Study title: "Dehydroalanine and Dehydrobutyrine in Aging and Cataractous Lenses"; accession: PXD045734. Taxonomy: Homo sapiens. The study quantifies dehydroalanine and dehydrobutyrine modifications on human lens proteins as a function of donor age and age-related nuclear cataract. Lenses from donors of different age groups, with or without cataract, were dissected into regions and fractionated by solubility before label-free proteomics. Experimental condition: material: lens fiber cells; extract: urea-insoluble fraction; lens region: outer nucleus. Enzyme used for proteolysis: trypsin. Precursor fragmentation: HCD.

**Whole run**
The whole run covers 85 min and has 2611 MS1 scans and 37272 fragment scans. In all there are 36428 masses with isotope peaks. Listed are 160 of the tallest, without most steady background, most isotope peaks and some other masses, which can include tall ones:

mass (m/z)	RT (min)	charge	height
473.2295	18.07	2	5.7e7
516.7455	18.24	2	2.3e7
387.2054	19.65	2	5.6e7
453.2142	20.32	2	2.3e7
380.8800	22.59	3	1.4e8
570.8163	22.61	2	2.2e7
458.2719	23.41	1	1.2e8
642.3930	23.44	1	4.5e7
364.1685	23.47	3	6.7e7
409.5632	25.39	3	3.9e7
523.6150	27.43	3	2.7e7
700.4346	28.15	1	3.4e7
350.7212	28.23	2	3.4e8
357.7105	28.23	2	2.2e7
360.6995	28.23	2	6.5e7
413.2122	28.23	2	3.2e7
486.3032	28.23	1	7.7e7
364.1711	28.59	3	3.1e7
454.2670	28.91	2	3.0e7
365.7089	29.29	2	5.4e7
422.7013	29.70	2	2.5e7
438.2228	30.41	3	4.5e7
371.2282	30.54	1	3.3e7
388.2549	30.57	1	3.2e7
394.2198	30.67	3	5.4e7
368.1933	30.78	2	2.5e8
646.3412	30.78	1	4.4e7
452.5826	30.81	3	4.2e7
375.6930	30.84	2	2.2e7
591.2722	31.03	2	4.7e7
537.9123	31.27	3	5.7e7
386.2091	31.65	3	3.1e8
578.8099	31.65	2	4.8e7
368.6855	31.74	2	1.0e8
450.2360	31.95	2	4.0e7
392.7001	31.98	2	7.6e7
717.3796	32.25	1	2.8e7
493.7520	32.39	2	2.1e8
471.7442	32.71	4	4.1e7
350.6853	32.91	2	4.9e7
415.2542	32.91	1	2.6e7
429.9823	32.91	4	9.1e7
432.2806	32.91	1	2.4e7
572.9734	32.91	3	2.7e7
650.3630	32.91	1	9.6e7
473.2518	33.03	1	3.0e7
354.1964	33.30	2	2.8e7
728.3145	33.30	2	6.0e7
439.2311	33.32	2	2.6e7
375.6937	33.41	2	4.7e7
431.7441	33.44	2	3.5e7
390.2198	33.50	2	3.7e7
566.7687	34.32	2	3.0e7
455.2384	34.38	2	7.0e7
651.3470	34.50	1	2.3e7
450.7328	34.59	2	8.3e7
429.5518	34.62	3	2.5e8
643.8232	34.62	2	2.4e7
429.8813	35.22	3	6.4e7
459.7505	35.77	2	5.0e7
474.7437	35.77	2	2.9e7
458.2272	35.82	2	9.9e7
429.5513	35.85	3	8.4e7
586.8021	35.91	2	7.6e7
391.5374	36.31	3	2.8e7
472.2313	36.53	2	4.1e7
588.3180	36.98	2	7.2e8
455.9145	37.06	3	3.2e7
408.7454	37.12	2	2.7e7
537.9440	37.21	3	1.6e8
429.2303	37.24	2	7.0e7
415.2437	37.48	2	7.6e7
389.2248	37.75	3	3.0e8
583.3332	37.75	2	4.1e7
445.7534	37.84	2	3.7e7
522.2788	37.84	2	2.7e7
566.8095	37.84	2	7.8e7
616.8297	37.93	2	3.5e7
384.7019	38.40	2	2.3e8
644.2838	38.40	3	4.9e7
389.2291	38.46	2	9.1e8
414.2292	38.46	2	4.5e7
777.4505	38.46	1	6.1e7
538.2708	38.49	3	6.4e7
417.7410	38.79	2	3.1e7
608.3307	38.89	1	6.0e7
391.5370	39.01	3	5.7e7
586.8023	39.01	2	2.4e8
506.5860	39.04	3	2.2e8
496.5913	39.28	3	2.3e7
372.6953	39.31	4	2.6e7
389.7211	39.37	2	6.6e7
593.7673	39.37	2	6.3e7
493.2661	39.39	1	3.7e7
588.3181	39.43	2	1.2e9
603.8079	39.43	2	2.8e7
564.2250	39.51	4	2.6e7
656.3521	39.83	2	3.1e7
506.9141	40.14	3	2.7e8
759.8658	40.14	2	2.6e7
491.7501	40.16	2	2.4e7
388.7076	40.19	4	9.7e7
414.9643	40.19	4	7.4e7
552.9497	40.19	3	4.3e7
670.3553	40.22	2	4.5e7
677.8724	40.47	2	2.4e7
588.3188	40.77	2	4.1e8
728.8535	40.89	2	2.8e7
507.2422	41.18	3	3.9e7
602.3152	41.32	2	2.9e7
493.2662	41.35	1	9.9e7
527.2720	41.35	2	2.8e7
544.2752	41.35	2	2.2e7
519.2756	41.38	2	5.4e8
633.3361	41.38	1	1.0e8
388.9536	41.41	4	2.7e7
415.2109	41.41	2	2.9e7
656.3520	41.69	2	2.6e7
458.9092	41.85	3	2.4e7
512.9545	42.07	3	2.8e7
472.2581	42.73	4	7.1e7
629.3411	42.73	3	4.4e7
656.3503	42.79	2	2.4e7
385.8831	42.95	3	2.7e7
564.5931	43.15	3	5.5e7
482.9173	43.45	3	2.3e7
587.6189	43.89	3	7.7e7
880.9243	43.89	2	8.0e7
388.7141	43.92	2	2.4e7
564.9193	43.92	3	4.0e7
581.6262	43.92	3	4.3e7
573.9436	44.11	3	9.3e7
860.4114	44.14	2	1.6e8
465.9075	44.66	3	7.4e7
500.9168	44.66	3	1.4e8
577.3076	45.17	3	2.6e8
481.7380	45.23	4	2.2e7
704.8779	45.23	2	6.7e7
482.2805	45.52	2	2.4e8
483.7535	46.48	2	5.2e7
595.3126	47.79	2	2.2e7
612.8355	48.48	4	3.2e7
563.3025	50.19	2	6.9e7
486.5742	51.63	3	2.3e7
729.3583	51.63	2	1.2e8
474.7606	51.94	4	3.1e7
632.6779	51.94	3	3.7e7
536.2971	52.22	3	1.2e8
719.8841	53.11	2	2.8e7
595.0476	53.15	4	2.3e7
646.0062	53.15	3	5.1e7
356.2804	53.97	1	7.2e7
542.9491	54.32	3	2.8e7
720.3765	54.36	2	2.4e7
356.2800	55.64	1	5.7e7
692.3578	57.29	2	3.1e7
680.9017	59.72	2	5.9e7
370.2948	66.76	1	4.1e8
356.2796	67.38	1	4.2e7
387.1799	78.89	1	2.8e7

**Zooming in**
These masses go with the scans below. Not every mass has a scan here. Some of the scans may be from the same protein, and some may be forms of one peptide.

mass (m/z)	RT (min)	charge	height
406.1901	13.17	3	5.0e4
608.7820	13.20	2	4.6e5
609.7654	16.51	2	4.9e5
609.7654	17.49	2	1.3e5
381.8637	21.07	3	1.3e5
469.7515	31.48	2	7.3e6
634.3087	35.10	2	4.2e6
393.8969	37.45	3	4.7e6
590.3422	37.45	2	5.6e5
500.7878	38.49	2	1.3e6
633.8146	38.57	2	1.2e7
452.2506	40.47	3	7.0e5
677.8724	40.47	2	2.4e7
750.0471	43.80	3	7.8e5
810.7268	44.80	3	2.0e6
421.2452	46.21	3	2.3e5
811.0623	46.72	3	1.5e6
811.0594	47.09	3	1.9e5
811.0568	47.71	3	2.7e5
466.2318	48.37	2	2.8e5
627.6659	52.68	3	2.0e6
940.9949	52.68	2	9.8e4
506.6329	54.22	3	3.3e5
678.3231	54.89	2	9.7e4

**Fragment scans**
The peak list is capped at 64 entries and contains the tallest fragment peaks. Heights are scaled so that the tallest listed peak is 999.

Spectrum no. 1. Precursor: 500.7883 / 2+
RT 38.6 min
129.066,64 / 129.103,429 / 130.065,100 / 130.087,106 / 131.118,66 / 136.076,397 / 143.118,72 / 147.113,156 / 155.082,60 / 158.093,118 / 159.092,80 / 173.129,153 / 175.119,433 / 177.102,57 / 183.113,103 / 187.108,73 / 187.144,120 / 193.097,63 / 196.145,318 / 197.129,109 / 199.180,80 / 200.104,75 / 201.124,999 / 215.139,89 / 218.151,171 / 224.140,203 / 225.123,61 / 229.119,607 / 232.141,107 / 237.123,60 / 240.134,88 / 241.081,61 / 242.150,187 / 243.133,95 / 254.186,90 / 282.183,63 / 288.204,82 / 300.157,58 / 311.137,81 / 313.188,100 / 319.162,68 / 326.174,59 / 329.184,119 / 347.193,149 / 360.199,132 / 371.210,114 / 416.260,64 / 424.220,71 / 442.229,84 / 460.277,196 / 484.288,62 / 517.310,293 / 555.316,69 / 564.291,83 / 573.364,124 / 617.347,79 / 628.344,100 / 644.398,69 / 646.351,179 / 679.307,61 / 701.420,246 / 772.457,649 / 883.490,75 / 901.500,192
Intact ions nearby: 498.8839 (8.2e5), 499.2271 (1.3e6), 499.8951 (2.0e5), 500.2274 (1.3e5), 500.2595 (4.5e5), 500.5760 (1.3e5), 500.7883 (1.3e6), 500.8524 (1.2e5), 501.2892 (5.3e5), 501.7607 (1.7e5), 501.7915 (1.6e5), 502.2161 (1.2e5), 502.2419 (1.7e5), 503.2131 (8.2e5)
Top candidate: VEAGALLQ[Deamidated]AK
Reliability: confident
Fragment ions:
147.113  y1
218.151  y2
347.193  y3
460.277  y4
573.364  y5
644.398  y6
701.420  y7
772.457  y8
901.500  y9
229.119  b2
300.157  b3
129.103  y1-H2O
130.087  y1-NH3
329.184  y3-H2O
883.490  y9-H2O
201.124  a2
200.104  int(AGA)
242.150  int(GAL)
313.188  int(AGAL)

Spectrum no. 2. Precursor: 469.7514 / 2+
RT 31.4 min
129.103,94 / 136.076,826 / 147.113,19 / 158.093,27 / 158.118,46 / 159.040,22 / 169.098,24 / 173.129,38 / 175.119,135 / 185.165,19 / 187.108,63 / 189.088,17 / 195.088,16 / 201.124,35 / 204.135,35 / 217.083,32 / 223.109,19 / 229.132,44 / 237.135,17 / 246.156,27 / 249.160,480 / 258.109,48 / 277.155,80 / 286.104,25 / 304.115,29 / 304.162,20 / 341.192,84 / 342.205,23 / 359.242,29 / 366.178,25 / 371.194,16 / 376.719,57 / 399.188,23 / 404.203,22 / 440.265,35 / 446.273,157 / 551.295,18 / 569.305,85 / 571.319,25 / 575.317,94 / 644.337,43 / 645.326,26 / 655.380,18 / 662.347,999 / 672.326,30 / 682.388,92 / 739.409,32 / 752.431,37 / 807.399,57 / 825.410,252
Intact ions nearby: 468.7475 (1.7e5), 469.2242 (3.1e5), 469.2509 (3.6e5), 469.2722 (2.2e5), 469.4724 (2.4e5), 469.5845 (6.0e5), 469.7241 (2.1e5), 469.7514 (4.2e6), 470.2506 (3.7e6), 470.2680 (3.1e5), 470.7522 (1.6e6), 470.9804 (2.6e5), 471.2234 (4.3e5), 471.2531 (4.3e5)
Top candidate: LYSESLAR
Reliability: confident
Fragment ions:
175.119  y1
246.156  y2
359.242  y3
446.273  y4
575.317  y5
662.347  y6
825.410  y7
277.155  b2
158.093  y1-NH3
229.132  y2-NH3
644.337  y6-H2O
645.326  y6-NH3
807.399  y7-H2O
404.203  y7-H2O(2+)
249.160  a2
173.129  int(SL-CO)
189.088  int(SE-CO)
201.124  int(SL)
217.083  int(SE)
286.104  int(SES-H2O)
304.115  int(SES)
136.076  Imm-Y

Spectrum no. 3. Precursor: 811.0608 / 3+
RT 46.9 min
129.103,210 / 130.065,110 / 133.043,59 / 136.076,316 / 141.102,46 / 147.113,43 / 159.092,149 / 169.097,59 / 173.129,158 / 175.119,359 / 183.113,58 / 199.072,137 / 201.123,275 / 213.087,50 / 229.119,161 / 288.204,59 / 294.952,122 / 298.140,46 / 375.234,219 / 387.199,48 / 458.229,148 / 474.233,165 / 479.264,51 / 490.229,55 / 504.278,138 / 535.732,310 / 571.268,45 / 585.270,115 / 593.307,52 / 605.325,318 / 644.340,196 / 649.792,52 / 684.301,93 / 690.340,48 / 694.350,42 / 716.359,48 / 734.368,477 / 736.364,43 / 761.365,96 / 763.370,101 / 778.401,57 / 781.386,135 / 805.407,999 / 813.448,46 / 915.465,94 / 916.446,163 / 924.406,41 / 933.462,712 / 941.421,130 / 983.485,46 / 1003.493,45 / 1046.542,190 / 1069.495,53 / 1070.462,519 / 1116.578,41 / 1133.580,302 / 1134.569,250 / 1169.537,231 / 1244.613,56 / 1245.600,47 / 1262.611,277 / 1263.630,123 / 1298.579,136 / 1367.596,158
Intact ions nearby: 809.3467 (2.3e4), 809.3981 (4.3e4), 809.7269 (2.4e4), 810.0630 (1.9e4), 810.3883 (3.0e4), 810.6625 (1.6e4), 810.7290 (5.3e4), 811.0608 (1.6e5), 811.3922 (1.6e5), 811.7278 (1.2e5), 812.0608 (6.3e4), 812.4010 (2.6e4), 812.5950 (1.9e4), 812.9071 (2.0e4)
Top candidate: VELHNTSC[Carbamidomethyl]Q[Deamidated]VQ[Deamidated]SLQAETESLR
Reliability: tentative
Runners-up: VELHNTSC[Carbamidomethyl]Q[Deamidated]VQSLQAETESLR picked at isotope +1 (doubtful)
Fragment ions for the leading candidate:
175.119  y1
288.204  y2
375.234  y3
504.278  y4
605.325  y5
734.368  y6
805.407  y7
933.462  y8
1046.542  y9
1133.580  y10
1262.611  y11
229.119  b2
479.264  b4
593.307  b5
694.350  b6
781.386  b7
941.421  b8
1070.462  b9
535.732  b9(2+)
1169.537  b10
585.270  b10(2+)
1298.579  b11
649.792  b11(2+)
716.359  y6-H2O
915.465  y8-H2O
916.446  y8-NH3
458.229  y8-H2O(2+)
1244.613  y11-H2O
1245.600  y11-NH3
763.370  b7-H2O
924.406  b8-NH3
1367.596  b12-H2O
684.301  b12-H2O(2+)
201.123  a2
133.043  Imm-C(cam)

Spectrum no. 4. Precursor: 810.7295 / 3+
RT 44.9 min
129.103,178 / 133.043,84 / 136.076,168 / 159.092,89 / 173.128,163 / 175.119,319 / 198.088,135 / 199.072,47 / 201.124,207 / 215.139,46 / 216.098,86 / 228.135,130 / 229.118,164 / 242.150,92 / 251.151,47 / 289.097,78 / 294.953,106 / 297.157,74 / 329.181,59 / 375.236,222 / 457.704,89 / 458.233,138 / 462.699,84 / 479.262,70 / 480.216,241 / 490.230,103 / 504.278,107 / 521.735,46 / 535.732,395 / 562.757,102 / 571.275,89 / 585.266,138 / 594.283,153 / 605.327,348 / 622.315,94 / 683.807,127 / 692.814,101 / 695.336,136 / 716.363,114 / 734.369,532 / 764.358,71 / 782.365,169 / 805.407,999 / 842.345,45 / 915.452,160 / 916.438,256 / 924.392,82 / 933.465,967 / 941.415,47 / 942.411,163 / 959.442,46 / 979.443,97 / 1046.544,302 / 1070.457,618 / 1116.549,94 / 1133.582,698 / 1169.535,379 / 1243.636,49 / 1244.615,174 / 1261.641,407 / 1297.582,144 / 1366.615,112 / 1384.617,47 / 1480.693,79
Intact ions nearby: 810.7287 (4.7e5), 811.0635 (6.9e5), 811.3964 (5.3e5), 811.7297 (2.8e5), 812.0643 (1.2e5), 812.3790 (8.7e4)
Top candidate: VELHN[Deamidated]TSC[Carbamidomethyl]QVQSLQAETESLR
Reliability: confident
Fragment ions:
175.119  y1
375.236  y3
504.278  y4
605.327  y5
734.369  y6
805.407  y7
933.465  y8
1046.544  y9
1133.582  y10
1261.641  y11
229.118  b2
479.262  b4
594.283  b5
695.336  b6
782.365  b7
1070.457  b9
535.732  b9(2+)
1169.535  b10
585.266  b10(2+)
1297.582  b11
1384.617  b12
692.814  b12(2+)
716.363  y6-H2O
915.452  y8-H2O
916.438  y8-NH3
458.233  y8-H2O(2+)
1116.549  y10-NH3
1243.636  y11-H2O
1244.615  y11-NH3
622.315  y11-H2O(2+)
764.358  b7-H2O
924.392  b8-H2O
462.699  b8-H2O(2+)
1366.615  b12-H2O
683.807  b12-H2O(2+)
201.124  a2
198.088  int(QS-H2O)
216.098  int(QS)
228.135  int(QV)
242.150  int(LQ)
251.151  int(LH)
289.097  int(C[Carbamidomethyl]Q)
329.181  int(QSL)
133.043  Imm-C(cam)

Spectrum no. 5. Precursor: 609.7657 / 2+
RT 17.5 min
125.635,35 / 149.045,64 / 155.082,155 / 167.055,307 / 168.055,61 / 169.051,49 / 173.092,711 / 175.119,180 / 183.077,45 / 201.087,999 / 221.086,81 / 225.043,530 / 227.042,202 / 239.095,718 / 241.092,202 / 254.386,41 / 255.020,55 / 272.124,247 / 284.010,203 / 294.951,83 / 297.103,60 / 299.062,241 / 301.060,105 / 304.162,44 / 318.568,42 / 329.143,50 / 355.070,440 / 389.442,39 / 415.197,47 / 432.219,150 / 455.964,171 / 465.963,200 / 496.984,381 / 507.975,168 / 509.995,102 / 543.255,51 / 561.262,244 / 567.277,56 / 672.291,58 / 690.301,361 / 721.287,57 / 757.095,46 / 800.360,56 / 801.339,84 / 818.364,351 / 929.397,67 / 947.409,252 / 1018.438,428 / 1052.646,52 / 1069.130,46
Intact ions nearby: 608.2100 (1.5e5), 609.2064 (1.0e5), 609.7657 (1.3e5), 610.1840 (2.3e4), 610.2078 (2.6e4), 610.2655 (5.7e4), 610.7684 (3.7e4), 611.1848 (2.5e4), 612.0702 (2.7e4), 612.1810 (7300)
Top candidate: AEAEQQ[Deamidated]Q[Deamidated]QER
Reliability: fairly confident
Fragment ions:
175.119  y1
304.162  y2
432.219  y3
561.262  y4
690.301  y5
818.364  y6
947.409  y7
1018.438  y8
201.087  b2
272.124  b3
415.197  y3-NH3
543.255  y4-H2O
672.291  y5-H2O
800.360  y6-H2O
801.339  y6-NH3
929.397  y7-H2O
183.077  b2-H2O
173.092  a2
329.143  int(AEQ)

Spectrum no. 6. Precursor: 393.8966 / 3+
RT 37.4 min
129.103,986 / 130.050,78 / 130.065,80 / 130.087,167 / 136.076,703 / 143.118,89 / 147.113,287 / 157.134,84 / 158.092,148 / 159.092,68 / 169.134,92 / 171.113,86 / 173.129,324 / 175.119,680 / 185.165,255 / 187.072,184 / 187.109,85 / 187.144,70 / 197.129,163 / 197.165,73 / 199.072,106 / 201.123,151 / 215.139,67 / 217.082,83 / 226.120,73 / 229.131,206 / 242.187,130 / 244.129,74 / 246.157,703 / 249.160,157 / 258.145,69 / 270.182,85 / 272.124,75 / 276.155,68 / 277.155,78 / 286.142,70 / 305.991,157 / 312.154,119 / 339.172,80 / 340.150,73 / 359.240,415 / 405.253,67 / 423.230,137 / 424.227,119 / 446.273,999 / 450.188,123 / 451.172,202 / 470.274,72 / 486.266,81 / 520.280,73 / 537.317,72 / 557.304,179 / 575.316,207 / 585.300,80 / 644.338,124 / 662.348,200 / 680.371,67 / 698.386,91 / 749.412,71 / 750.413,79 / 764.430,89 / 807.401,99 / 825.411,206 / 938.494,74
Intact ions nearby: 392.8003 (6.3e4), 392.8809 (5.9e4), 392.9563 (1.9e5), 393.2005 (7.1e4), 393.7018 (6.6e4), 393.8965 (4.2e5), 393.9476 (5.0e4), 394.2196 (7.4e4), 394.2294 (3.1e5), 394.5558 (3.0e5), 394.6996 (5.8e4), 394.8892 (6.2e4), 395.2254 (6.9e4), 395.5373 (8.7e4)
Against scan 2, the neutral mass is about 241.18 Da heavier. Shared peaks include that scan's y1, y2, y3, y4, y5, y6 and y7.
Top candidate: IKLYSESLAR
Reliability: confident
Fragment ions:
175.119  y1
246.157  y2
359.240  y3
446.273  y4
575.316  y5
662.348  y6
825.411  y7
938.494  y8
242.187  b2
158.092  y1-NH3
229.131  y2-NH3
557.304  y5-H2O
644.338  y6-H2O
807.401  y7-H2O
169.134  b3-H2O(2+)
173.129  int(SL-CO)
199.072  int(SE-H2O)
201.123  int(SL)
217.082  int(SE)
249.160  int(LY-CO)
277.155  int(LY)
405.253  int(KLY)
136.076  Imm-Y

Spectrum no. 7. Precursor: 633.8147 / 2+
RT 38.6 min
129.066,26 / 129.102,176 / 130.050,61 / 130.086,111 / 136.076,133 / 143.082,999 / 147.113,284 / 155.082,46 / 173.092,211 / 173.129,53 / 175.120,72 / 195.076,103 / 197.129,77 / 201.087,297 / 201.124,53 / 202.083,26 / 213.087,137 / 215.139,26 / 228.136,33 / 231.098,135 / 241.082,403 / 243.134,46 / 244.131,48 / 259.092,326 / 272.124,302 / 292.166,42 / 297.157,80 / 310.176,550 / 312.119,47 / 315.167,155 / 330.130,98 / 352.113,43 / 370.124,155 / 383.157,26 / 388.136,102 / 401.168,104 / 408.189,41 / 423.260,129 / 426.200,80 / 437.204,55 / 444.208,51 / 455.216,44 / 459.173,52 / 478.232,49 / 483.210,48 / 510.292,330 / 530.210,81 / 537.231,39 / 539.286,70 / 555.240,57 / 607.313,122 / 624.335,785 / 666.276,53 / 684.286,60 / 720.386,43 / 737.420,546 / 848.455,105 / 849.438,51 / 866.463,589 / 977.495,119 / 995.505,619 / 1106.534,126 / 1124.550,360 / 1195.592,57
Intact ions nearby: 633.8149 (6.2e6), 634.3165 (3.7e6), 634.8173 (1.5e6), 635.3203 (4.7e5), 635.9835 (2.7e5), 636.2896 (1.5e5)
Top candidate: AAEEEINSLYK
Reliability: confident
Fragment ions:
147.113  y1
310.176  y2
423.260  y3
510.292  y4
624.335  y5
737.420  y6
866.463  y7
995.505  y8
1124.550  y9
1195.592  y10
143.082  b2
272.124  b3
401.168  b4
530.210  b5
129.102  y1-H2O
130.086  y1-NH3
292.166  y2-H2O
607.313  y5-NH3
848.455  y7-H2O
849.438  y7-NH3
977.495  y8-H2O
1106.534  y9-H2O
383.157  b4-H2O
244.131  a3
173.092  int(AE-CO)
173.129  int(SL-CO)
201.087  int(AE)
201.124  int(SL)
202.083  int(NS)
215.139  int(EI-CO)
228.136  int(IN)
231.098  int(EE-CO)
241.082  int(EE-H2O)
243.134  int(EI)
259.092  int(EE)
297.157  int(INS-H2O)
312.119  int(AEE-H2O)
315.167  int(INS)
330.130  int(AEE)
370.124  int(EEE-H2O)
388.136  int(EEE)
444.208  int(EINS)
459.173  int(AEEE)
478.232  int(NSLY)
136.076  Imm-Y

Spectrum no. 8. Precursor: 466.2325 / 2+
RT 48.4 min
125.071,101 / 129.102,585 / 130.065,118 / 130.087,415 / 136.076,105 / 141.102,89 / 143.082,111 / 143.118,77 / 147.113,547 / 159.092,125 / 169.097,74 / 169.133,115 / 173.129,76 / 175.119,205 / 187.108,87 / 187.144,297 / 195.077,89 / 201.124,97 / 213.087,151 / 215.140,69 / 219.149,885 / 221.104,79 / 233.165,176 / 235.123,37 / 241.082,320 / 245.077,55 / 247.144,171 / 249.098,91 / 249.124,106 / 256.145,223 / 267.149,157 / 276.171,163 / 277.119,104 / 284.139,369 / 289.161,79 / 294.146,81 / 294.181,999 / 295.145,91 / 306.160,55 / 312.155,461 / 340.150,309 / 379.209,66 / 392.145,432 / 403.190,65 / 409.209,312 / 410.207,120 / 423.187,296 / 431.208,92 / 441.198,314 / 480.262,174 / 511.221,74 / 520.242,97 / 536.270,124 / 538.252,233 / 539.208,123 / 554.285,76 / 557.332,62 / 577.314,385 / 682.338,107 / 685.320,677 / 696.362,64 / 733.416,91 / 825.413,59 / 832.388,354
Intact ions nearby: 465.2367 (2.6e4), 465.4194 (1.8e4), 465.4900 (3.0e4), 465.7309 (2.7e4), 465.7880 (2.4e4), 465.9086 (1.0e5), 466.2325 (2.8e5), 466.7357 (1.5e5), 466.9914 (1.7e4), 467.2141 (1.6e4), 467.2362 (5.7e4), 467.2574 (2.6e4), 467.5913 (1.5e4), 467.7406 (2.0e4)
Top candidate: VFFEN[Deamidated]FK
Reliability: confident
Fragment ions:
147.113  y1
294.181  y2
409.209  y3
538.252  y4
685.320  y5
832.388  y6
247.144  b2
129.102  y1-H2O
130.087  y1-NH3
276.171  y2-H2O
520.242  y4-H2O
219.149  a2
392.145  int(FEN[Deamidated])

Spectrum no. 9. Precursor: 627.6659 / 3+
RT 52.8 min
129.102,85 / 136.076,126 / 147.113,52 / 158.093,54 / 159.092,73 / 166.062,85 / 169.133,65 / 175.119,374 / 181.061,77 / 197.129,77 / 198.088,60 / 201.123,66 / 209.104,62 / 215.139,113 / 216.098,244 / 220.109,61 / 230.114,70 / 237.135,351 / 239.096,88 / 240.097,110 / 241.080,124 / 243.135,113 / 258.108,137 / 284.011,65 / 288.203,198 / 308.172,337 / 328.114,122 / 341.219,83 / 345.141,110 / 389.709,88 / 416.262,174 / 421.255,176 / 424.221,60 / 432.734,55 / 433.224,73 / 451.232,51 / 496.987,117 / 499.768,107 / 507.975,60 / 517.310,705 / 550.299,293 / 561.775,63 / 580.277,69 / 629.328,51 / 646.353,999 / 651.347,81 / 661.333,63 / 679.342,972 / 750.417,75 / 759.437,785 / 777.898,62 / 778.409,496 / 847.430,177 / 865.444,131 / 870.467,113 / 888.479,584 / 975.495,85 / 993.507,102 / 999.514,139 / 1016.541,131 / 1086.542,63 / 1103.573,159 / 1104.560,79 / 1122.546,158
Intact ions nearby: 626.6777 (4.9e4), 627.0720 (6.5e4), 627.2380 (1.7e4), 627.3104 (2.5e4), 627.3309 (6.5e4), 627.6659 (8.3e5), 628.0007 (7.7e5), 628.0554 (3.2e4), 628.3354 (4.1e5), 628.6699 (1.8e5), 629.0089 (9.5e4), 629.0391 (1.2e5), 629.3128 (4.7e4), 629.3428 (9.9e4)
Top candidate: VHALEQ[Deamidated]VSQELETQLR
Reliability: confident
Fragment ions:
175.119  y1
288.203  y2
416.262  y3
517.310  y4
646.353  y5
759.437  y6
888.479  y7
1016.541  y8
1103.573  y9
237.135  b2
308.172  b3
421.255  b4
550.299  b5
679.342  b6
778.409  b7
389.709  b7(2+)
865.444  b8
433.224  b8(2+)
993.507  b9
1122.546  b10
561.775  b10(2+)
158.093  y1-NH3
629.328  y5-NH3
870.467  y7-H2O
999.514  y8-NH3
499.768  y8-H2O(2+)
1086.542  y9-NH3
661.333  b6-H2O
847.430  b8-H2O
424.221  b8-H2O(2+)
975.495  b9-H2O
651.347  a6
750.417  a7
198.088  int(SQ-H2O)
209.104  int(HA)
215.139  int(LE-CO)
216.098  int(SQ)
230.114  int(TQ)
240.097  int(QE-H2O)
243.135  int(LE)
258.108  int(QE)
345.141  int(SQE)
451.232  int(HALE)

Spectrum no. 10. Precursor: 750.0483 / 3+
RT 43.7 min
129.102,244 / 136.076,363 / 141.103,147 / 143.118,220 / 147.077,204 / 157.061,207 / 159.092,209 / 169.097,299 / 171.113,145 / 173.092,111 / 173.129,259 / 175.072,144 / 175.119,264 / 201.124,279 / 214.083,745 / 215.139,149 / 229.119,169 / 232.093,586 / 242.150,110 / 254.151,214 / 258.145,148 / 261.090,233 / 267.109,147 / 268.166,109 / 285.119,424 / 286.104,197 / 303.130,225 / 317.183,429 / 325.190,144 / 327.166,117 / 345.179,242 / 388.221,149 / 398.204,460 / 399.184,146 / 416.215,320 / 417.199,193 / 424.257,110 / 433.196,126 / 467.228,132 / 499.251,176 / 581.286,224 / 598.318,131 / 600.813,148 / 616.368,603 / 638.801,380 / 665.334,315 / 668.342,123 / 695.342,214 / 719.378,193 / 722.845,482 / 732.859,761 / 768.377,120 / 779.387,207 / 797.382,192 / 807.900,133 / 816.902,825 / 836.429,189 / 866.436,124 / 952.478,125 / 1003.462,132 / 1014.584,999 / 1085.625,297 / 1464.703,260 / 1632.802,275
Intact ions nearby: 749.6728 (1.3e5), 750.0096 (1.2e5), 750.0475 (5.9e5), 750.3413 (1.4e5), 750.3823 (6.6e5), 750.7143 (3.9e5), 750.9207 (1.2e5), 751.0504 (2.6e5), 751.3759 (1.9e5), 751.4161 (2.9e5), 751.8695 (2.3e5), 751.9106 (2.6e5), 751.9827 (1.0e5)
Top candidate: SSGLATVPAPGLERDHGAVEDLG
Reliability: fairly confident
Fragment ions:
433.196  y4
797.382  y8
1464.703  y14
732.859  y14(2+)
768.377  y15(2+)
1632.802  y16
816.902  y16(2+)
866.436  y17(2+)
952.478  y19(2+)
175.072  b2
232.093  b3
345.179  b4
416.215  b5
171.113  y2-H2O
807.900  y16-H2O(2+)
157.061  b2-H2O
214.083  b3-H2O
327.166  b4-H2O
398.204  b5-H2O
499.251  b6-H2O
598.318  b7-H2O
147.077  a2
317.183  a4
388.221  a5
242.150  int(GLA)
258.145  int(SGL)
268.166  int(VPA)
668.342  int(PGLERD)

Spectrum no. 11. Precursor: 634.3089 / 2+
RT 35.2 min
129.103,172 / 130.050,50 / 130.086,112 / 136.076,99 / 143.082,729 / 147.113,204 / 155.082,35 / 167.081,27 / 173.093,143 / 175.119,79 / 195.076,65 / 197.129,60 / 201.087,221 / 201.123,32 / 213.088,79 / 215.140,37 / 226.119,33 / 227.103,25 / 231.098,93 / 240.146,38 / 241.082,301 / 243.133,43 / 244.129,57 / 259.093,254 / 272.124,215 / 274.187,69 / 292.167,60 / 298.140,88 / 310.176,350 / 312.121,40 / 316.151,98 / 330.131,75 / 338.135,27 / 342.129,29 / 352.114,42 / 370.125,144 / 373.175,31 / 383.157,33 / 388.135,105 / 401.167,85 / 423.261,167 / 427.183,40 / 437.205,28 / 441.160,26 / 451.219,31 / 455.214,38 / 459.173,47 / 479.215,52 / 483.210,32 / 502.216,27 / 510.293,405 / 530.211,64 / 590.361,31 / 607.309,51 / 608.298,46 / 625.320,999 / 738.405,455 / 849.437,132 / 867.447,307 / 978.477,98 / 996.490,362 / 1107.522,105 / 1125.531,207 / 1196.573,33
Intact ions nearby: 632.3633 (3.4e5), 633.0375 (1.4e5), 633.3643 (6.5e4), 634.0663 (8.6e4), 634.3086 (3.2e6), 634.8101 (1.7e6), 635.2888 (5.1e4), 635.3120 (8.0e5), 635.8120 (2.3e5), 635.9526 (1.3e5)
Compared with scan 7, this peptide measures about 0.99 Da heavier. Shared peaks include that scan's b2, b3, b4, b5, y1, y2, y3 and y4. Moved by the same mass: scan 7's y5 to 625.320, y6 to 738.405, y7 to 867.447, y8 to 996.490, y9 to 1125.531.
Top candidate: AAEEEIN[Deamidated]SLYK
Reliability: confident
Fragment ions:
147.113  y1
310.176  y2
423.261  y3
510.293  y4
625.320  y5
738.405  y6
867.447  y7
996.490  y8
1125.531  y9
1196.573  y10
143.082  b2
272.124  b3
401.167  b4
530.211  b5
129.103  y1-H2O
130.086  y1-NH3
292.167  y2-H2O
607.309  y5-H2O
608.298  y5-NH3
849.437  y7-H2O
978.477  y8-H2O
1107.522  y9-H2O
383.157  b4-H2O
244.129  a3
373.175  a4
502.216  a5
173.093  int(AE-CO)
201.087  int(AE)
201.123  int(SL)
215.140  int(EI-CO)
231.098  int(EE-CO)
241.082  int(EE-H2O)
243.133  int(EI)
259.093  int(EE)
298.140  int(IN[Deamidated]S-H2O)
312.121  int(AEE-H2O)
316.151  int(IN[Deamidated]S)
330.131  int(AEE)
370.125  int(EEE-H2O)
388.135  int(EEE)
459.173  int(AEEE)
479.215  int(N[Deamidated]SLY)
136.076  Imm-Y

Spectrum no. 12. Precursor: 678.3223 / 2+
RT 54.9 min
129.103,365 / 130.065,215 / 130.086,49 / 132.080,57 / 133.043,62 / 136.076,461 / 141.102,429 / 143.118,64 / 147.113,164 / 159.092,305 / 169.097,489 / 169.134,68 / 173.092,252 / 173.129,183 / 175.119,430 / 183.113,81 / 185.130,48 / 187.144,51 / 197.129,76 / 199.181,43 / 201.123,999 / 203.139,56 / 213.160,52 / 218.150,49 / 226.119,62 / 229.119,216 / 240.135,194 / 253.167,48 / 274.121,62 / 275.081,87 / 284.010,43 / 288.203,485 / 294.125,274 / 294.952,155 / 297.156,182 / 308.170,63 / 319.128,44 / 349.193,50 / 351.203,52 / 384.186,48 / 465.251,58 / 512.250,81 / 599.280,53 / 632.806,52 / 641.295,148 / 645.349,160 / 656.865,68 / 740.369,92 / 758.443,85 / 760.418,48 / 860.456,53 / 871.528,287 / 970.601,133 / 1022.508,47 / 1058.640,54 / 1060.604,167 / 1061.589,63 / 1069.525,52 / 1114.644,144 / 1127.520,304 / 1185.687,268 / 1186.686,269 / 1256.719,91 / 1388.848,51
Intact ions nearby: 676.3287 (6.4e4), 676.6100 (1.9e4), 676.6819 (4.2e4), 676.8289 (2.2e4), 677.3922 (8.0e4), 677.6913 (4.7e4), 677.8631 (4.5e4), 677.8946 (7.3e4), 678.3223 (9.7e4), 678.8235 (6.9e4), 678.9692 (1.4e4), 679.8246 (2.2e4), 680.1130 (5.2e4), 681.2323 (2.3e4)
Top candidate: DLGGC[Carbamidomethyl]LVEYMAK
Reliability: confident
Fragment ions:
147.113  y1
218.150  y2
349.193  y3
512.250  y4
641.295  y5
740.369  y6
1127.520  y10
229.119  b2
129.103  y1-H2O
130.086  y1-NH3
201.123  a2
275.081  int(GGC[Carbamidomethyl])
133.043  Imm-C(cam)
136.076  Imm-Y

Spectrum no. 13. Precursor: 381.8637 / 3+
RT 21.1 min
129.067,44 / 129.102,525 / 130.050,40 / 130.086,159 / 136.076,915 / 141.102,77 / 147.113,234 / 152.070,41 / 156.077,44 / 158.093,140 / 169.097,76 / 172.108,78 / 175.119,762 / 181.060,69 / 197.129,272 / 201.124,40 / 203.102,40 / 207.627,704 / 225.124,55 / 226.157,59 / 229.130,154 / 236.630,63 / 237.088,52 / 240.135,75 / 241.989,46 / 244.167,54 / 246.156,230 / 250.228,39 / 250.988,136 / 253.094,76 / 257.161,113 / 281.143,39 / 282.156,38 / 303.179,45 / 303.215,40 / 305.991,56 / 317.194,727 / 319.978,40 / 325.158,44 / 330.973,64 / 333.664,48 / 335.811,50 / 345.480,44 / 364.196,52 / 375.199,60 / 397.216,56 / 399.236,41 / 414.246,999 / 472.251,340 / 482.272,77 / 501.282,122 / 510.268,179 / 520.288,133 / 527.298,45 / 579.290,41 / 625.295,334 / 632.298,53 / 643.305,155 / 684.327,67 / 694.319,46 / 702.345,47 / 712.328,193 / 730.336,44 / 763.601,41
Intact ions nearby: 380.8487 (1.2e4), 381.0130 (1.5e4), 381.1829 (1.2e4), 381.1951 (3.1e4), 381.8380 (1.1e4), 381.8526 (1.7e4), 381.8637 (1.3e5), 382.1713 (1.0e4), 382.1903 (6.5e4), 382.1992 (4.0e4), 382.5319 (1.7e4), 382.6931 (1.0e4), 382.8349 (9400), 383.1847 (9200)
Top candidate: ELREDSPAAR
Reliability: confident
Fragment ions:
175.119  y1
246.156  y2
317.194  y3
414.246  y4
207.627  y4(2+)
501.282  y5
399.236  b3
643.305  b5
730.336  b6
158.093  y1-NH3
229.130  y2-NH3
397.216  y4-NH3
225.124  b2-H2O
510.268  b4-H2O
625.295  b5-H2O
712.328  b6-H2O
702.345  a6
141.102  int(PA-CO)
169.097  int(PA)
240.135  int(PAA)

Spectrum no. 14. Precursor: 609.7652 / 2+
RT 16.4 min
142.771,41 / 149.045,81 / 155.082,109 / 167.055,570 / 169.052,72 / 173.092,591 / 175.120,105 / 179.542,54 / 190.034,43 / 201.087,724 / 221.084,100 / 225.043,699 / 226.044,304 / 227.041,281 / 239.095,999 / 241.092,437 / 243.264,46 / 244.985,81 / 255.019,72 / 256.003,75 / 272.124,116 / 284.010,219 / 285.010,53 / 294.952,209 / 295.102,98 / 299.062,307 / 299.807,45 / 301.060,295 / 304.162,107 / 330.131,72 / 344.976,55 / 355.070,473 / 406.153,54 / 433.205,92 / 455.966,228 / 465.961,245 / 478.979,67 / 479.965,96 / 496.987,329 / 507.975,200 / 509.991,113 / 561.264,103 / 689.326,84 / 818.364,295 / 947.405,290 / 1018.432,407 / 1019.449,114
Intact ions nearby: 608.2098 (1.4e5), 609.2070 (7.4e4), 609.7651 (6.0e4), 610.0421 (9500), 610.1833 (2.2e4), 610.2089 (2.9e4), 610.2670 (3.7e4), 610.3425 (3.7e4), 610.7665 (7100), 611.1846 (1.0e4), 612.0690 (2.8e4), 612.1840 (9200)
The same precursor as scan 5. A modification may sit on another residue here, which would move the fragments between the two sites. The peaks in common include that scan's b2, b3, y1, y2, y4, y6 and y7.
Top candidate: AEAEQ[Deamidated]QQQ[Deamidated]ER
Reliability: fairly confident
Runners-up: AEAEQ[Deamidated]QQ[Deamidated]QER (doubtful); AEAEQQ[Deamidated]QQ[Deamidated]ER (doubtful)
Fragment ions for the leading candidate:
175.120  y1
304.162  y2
433.205  y3
561.264  y4
689.326  y5
818.364  y6
947.405  y7
201.087  b2
272.124  b3
173.092  a2
330.131  int(EAE)

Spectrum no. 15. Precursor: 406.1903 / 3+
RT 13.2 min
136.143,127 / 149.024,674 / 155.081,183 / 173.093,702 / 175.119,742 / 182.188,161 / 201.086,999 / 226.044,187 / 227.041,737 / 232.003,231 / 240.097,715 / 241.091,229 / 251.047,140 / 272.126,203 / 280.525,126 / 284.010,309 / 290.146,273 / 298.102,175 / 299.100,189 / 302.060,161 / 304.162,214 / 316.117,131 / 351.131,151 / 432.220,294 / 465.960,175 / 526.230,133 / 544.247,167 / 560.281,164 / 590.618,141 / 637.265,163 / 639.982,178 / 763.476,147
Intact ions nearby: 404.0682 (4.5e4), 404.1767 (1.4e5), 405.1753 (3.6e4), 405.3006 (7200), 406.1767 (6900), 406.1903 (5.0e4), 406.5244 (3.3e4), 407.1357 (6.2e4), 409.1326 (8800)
Against scan 14, the neutral mass is about 1.97 Da lighter. Shared peaks include that scan's b2, b3, y1 and y2.
Top candidate: AEAEQQQQER
Reliability: confident
Fragment ions:
175.119  y1
304.162  y2
432.220  y3
560.281  y4
201.086  b2
272.126  b3
173.093  a2

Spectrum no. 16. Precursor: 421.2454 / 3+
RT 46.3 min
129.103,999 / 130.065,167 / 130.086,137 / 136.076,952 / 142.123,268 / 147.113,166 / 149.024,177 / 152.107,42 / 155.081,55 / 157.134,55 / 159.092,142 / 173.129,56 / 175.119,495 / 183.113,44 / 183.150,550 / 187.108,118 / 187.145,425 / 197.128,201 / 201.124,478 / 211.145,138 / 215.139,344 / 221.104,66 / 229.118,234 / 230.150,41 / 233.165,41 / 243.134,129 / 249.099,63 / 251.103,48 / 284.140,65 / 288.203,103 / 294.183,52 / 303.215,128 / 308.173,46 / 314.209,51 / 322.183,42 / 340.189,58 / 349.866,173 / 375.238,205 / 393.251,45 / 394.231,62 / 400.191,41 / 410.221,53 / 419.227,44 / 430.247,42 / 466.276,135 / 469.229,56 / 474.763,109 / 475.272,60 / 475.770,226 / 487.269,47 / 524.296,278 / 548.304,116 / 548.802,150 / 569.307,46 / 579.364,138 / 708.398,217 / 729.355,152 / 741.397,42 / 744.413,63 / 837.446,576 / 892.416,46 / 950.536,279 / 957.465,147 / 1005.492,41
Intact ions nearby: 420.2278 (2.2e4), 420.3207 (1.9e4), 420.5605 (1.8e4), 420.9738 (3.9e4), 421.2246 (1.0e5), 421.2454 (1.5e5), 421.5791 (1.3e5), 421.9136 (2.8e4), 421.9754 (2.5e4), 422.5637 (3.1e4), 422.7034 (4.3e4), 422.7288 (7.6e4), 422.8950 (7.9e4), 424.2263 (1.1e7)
Top candidate: ITPLEELYKR
Reliability: confident
Fragment ions:
175.119  y1
303.215  y2
466.276  y3
579.364  y4
708.398  y5
837.446  y6
419.227  y6(2+)
950.536  y7
475.770  y7(2+)
524.296  y8(2+)
349.866  y8(3+)
215.139  b2
410.221  y6-H2O(2+)
197.128  b2-H2O
294.183  b3-H2O
187.145  a2
183.150  int(PL-CO)
211.145  int(PL)
243.134  int(LE)
340.189  int(PLE)
469.229  int(PLEE)
136.076  Imm-Y

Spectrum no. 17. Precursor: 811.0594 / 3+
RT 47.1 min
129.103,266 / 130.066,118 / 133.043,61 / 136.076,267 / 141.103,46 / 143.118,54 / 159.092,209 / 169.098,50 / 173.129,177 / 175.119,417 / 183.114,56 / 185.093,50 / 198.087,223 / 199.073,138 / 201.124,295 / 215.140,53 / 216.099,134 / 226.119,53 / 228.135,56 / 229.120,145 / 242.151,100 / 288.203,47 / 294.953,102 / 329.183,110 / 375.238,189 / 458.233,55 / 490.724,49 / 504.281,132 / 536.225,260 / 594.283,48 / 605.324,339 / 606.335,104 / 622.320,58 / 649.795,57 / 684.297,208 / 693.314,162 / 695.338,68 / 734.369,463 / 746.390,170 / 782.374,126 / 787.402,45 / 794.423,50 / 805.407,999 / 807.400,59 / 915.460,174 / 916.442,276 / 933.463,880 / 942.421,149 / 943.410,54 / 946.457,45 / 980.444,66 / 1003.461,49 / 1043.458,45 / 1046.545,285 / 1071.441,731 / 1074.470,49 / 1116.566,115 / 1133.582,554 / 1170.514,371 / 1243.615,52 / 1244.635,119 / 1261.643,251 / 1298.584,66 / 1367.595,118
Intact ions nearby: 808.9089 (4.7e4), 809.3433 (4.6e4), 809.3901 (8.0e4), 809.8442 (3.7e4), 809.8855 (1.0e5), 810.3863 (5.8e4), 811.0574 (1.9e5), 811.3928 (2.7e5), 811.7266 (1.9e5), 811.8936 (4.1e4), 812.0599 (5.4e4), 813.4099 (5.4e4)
Compared with scan 4, the neutral mass is about 0.99 Da heavier. Shared peaks include that scan's y4, y5, y6, y7, y8, y9, y10 and y11. Shifted by that mass, divided by the ion's charge: scan 4's b9 to 1071.441, b9(2+) to 536.225, b10 to 1170.514, b11 to 1298.584, b12(2+) to 693.314.
Top candidate: VELHN[Deamidated]TSC[Carbamidomethyl]Q[Deamidated]VQSLQAETESLR
Reliability: fairly confident
Fragment ions:
175.119  y1
288.203  y2
375.238  y3
504.281  y4
605.324  y5
734.369  y6
805.407  y7
933.463  y8
1046.545  y9
1133.582  y10
1261.643  y11
229.120  b2
594.283  b5
695.338  b6
782.374  b7
1071.441  b9
536.225  b9(2+)
1170.514  b10
1298.584  b11
649.795  b11(2+)
693.314  b12(2+)
787.402  y7-H2O
915.460  y8-H2O
916.442  y8-NH3
458.233  y8-H2O(2+)
1116.566  y10-NH3
1243.615  y11-H2O
1244.635  y11-NH3
622.320  y11-H2O(2+)
1367.595  b12-H2O
684.297  b12-H2O(2+)
201.124  a2
198.087  int(QS-H2O)
216.099  int(QS)
228.135  int(VQ)
242.151  int(LQ)
329.183  int(QSL)
133.043  Imm-C(cam)

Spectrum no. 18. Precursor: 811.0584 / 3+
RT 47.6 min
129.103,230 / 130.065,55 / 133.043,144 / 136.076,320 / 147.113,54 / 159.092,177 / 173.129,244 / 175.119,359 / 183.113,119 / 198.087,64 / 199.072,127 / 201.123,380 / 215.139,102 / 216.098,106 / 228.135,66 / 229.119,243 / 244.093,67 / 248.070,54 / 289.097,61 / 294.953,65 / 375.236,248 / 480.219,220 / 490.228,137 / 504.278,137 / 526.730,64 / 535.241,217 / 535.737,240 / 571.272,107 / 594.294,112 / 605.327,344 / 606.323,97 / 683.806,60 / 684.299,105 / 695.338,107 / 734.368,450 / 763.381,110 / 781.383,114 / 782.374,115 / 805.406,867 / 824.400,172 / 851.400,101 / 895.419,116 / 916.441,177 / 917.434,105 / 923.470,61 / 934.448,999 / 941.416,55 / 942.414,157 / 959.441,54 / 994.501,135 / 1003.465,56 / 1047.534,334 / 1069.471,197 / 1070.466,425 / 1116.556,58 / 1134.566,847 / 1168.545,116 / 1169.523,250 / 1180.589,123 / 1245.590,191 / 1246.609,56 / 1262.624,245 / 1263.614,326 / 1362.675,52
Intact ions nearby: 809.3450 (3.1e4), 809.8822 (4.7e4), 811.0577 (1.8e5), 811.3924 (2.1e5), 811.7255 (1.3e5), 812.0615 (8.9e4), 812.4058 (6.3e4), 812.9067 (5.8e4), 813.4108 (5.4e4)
Top candidate: VELHNTSC[Carbamidomethyl]QVQSLQ[Deamidated]AETESLR picked at isotope +1
Reliability: tentative
Runners-up: VELHN[Deamidated]TSC[Carbamidomethyl]QVQSLQ[Deamidated]AETESLR (doubtful); VELHNTSC[Carbamidomethyl]QVQ[Deamidated]SLQ[Deamidated]AETESLR (doubtful)
Fragment ions for the leading candidate:
175.119  y1
375.236  y3
504.278  y4
605.327  y5
734.368  y6
805.406  y7
934.448  y8
1047.534  y9
1134.566  y10
1262.624  y11
229.119  b2
781.383  b7
941.416  b8
1069.471  b9
535.241  b9(2+)
1168.545  b10
916.441  y8-H2O
1116.556  y10-H2O
1245.590  y11-NH3
763.381  b7-H2O
526.730  b9-NH3(2+)
683.806  b12-NH3(2+)
201.123  a2
198.087  int(NT-H2O)
216.098  int(NT)
228.135  int(QV)
248.070  int(SC[Carbamidomethyl])
289.097  int(C[Carbamidomethyl]Q)
133.043  Imm-C(cam)
942.414  b8 isotope
1070.466  b9 isotope

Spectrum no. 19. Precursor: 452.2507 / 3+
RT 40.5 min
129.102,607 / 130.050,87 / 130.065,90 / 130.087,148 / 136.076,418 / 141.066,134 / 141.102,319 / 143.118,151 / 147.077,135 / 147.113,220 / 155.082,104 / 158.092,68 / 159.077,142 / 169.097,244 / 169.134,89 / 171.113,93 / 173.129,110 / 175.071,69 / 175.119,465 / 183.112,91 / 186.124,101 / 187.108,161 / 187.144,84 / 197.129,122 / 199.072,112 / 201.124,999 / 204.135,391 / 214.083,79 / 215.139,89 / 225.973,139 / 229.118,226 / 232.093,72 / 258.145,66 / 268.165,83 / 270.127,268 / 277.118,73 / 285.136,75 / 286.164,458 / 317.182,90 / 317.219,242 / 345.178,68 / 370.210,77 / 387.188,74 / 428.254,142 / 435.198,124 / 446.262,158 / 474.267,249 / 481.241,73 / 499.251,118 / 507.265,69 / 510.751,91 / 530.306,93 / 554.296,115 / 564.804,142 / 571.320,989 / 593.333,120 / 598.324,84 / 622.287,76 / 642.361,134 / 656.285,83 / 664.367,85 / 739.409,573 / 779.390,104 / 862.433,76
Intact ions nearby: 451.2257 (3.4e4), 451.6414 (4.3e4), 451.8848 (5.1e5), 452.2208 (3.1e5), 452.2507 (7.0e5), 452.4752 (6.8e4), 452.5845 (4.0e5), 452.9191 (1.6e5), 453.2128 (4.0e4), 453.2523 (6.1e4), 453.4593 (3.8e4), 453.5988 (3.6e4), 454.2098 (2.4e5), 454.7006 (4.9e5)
Against scan 10, the neutral mass is about 893.39 Da lighter. Shared peaks include that scan's b2, b3 and b4. Shifted by that mass, divided by the ion's charge: scan 10's y14 to 571.320 (y5 here), y14(2+) to 286.164 (y5(2+) here), y16 to 739.409 (y7 here), y16(2+) to 370.210 (y7(2+) here).
Top candidate: SSGLATVPAPGLER
Reliability: confident
Fragment ions:
175.119  y1
474.267  y4
571.320  y5
286.164  y5(2+)
642.361  y6
739.409  y7
370.210  y7(2+)
175.071  b2
232.093  b3
345.178  b4
158.092  y1-NH3
554.296  y5-NH3
214.083  b3-H2O
499.251  b6-H2O
598.324  b7-H2O
147.077  a2
317.182  a4
258.145  int(SGL)
268.165  int(VPA)

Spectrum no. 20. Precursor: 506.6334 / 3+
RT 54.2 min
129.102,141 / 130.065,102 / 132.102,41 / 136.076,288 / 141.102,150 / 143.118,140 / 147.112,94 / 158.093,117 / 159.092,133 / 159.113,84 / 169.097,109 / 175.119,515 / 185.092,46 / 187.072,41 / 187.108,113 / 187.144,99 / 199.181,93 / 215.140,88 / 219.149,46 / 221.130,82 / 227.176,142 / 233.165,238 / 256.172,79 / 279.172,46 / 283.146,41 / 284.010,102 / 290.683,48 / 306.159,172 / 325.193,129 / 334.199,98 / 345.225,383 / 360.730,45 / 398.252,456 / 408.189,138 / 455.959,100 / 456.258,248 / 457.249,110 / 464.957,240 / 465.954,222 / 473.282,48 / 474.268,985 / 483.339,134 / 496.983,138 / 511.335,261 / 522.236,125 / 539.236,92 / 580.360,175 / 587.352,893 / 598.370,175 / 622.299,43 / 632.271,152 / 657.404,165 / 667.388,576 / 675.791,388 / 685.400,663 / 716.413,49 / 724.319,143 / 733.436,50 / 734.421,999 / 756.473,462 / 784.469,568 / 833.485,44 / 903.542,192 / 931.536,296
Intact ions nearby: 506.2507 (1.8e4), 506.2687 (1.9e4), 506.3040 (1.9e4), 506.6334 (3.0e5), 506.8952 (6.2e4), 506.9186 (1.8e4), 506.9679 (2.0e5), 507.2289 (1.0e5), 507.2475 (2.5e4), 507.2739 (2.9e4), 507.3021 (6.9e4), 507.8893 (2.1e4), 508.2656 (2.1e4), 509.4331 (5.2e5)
Top candidate: RALGISSVFLQ[Deamidated]GLR
Reliability: confident
Fragment ions:
175.119  y1
345.225  y3
474.268  y4
587.352  y5
734.421  y6
833.485  y7
398.252  b4
511.335  b5
256.172  b5(2+)
598.370  b6
685.400  b7
784.469  b8
931.536  b9
158.093  y1-NH3
456.258  y4-H2O
580.360  b6-H2O
290.683  b6-H2O(2+)
667.388  b7-H2O
334.199  b7-H2O(2+)
483.339  a5
657.404  a7
756.473  a8
903.542  a9
159.113  int(SV-CO)
169.097  int(SV-H2O)
187.072  int(Q[Deamidated]G)
187.108  int(SV)

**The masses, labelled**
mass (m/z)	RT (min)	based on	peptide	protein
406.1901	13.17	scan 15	AEAEQQQQER	BFSP2
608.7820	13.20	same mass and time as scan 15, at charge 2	AEAEQQQQER	BFSP2
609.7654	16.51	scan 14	AEAEQ[Deamidated]QQQ[Deamidated]ER (site uncertain)	BFSP2
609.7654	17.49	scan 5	AEAEQQ[Deamidated]Q[Deamidated]QER	BFSP2
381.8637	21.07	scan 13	ELREDSPAAR	PRX
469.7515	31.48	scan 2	LYSESLAR	GDI1 (or a close relative)
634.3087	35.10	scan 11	AAEEEIN[Deamidated]SLYK	BFSP2
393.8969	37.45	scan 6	IKLYSESLAR	GDI1 (or a close relative)
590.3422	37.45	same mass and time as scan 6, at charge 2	IKLYSESLAR	GDI1 (or a close relative)
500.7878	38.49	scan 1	VEAGALLQ[Deamidated]AK	BFSP2
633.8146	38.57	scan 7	AAEEEINSLYK	BFSP2
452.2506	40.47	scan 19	SSGLATVPAPGLER	BFSP2
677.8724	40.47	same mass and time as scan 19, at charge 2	SSGLATVPAPGLER	BFSP2
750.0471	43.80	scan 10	SSGLATVPAPGLERDHGAVEDLG	BFSP2
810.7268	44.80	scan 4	VELHN[Deamidated]TSC[Carbamidomethyl]QVQSLQAETESLR	BFSP2
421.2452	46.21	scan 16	ITPLEELYKR	GDI1
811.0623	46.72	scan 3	VELHNTSC[Carbamidomethyl]Q[Deamidated]VQ[Deamidated]SLQAETESLR (uncertain)	BFSP2
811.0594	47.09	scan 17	VELHN[Deamidated]TSC[Carbamidomethyl]Q[Deamidated]VQSLQAETESLR	BFSP2
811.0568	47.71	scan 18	VELHNTSC[Carbamidomethyl]QVQSLQ[Deamidated]AETESLR picked at isotope +1 (modification uncertain)	BFSP2
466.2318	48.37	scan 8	VFFEN[Deamidated]FK	PRX
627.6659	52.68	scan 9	VHALEQ[Deamidated]VSQELETQLR	BFSP2
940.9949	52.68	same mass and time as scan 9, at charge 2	VHALEQ[Deamidated]VSQELETQLR	BFSP2
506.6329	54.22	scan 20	RALGISSVFLQ[Deamidated]GLR	BFSP2
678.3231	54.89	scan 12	DLGGC[Carbamidomethyl]LVEYMAK	BFSP2

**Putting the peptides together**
- Scans 1, 3, 4, 5, 7, 9, 10, 11, 12, 14, 15, 17, 18, 19 and 20: 9 peptides of Phakinin (BFSP2, Q13515). These scans cover residues 76-137, 201-211, 288-297, 319-339 and 379-388 of its 415 residues.
- Scans 2, 6 and 16: 3 peptides of Rab GDP dissociation inhibitor alpha (GDI1, P31150). These scans cover residues 46-55 and 209-218 of its 447 residues. 2 of the peptides could also come from a close relative.
- Scans 8 and 13: 2 peptides of Periaxin (PRX, Q9BXM0). These scans cover residues 46-55 and 70-76 of its 1461 residues.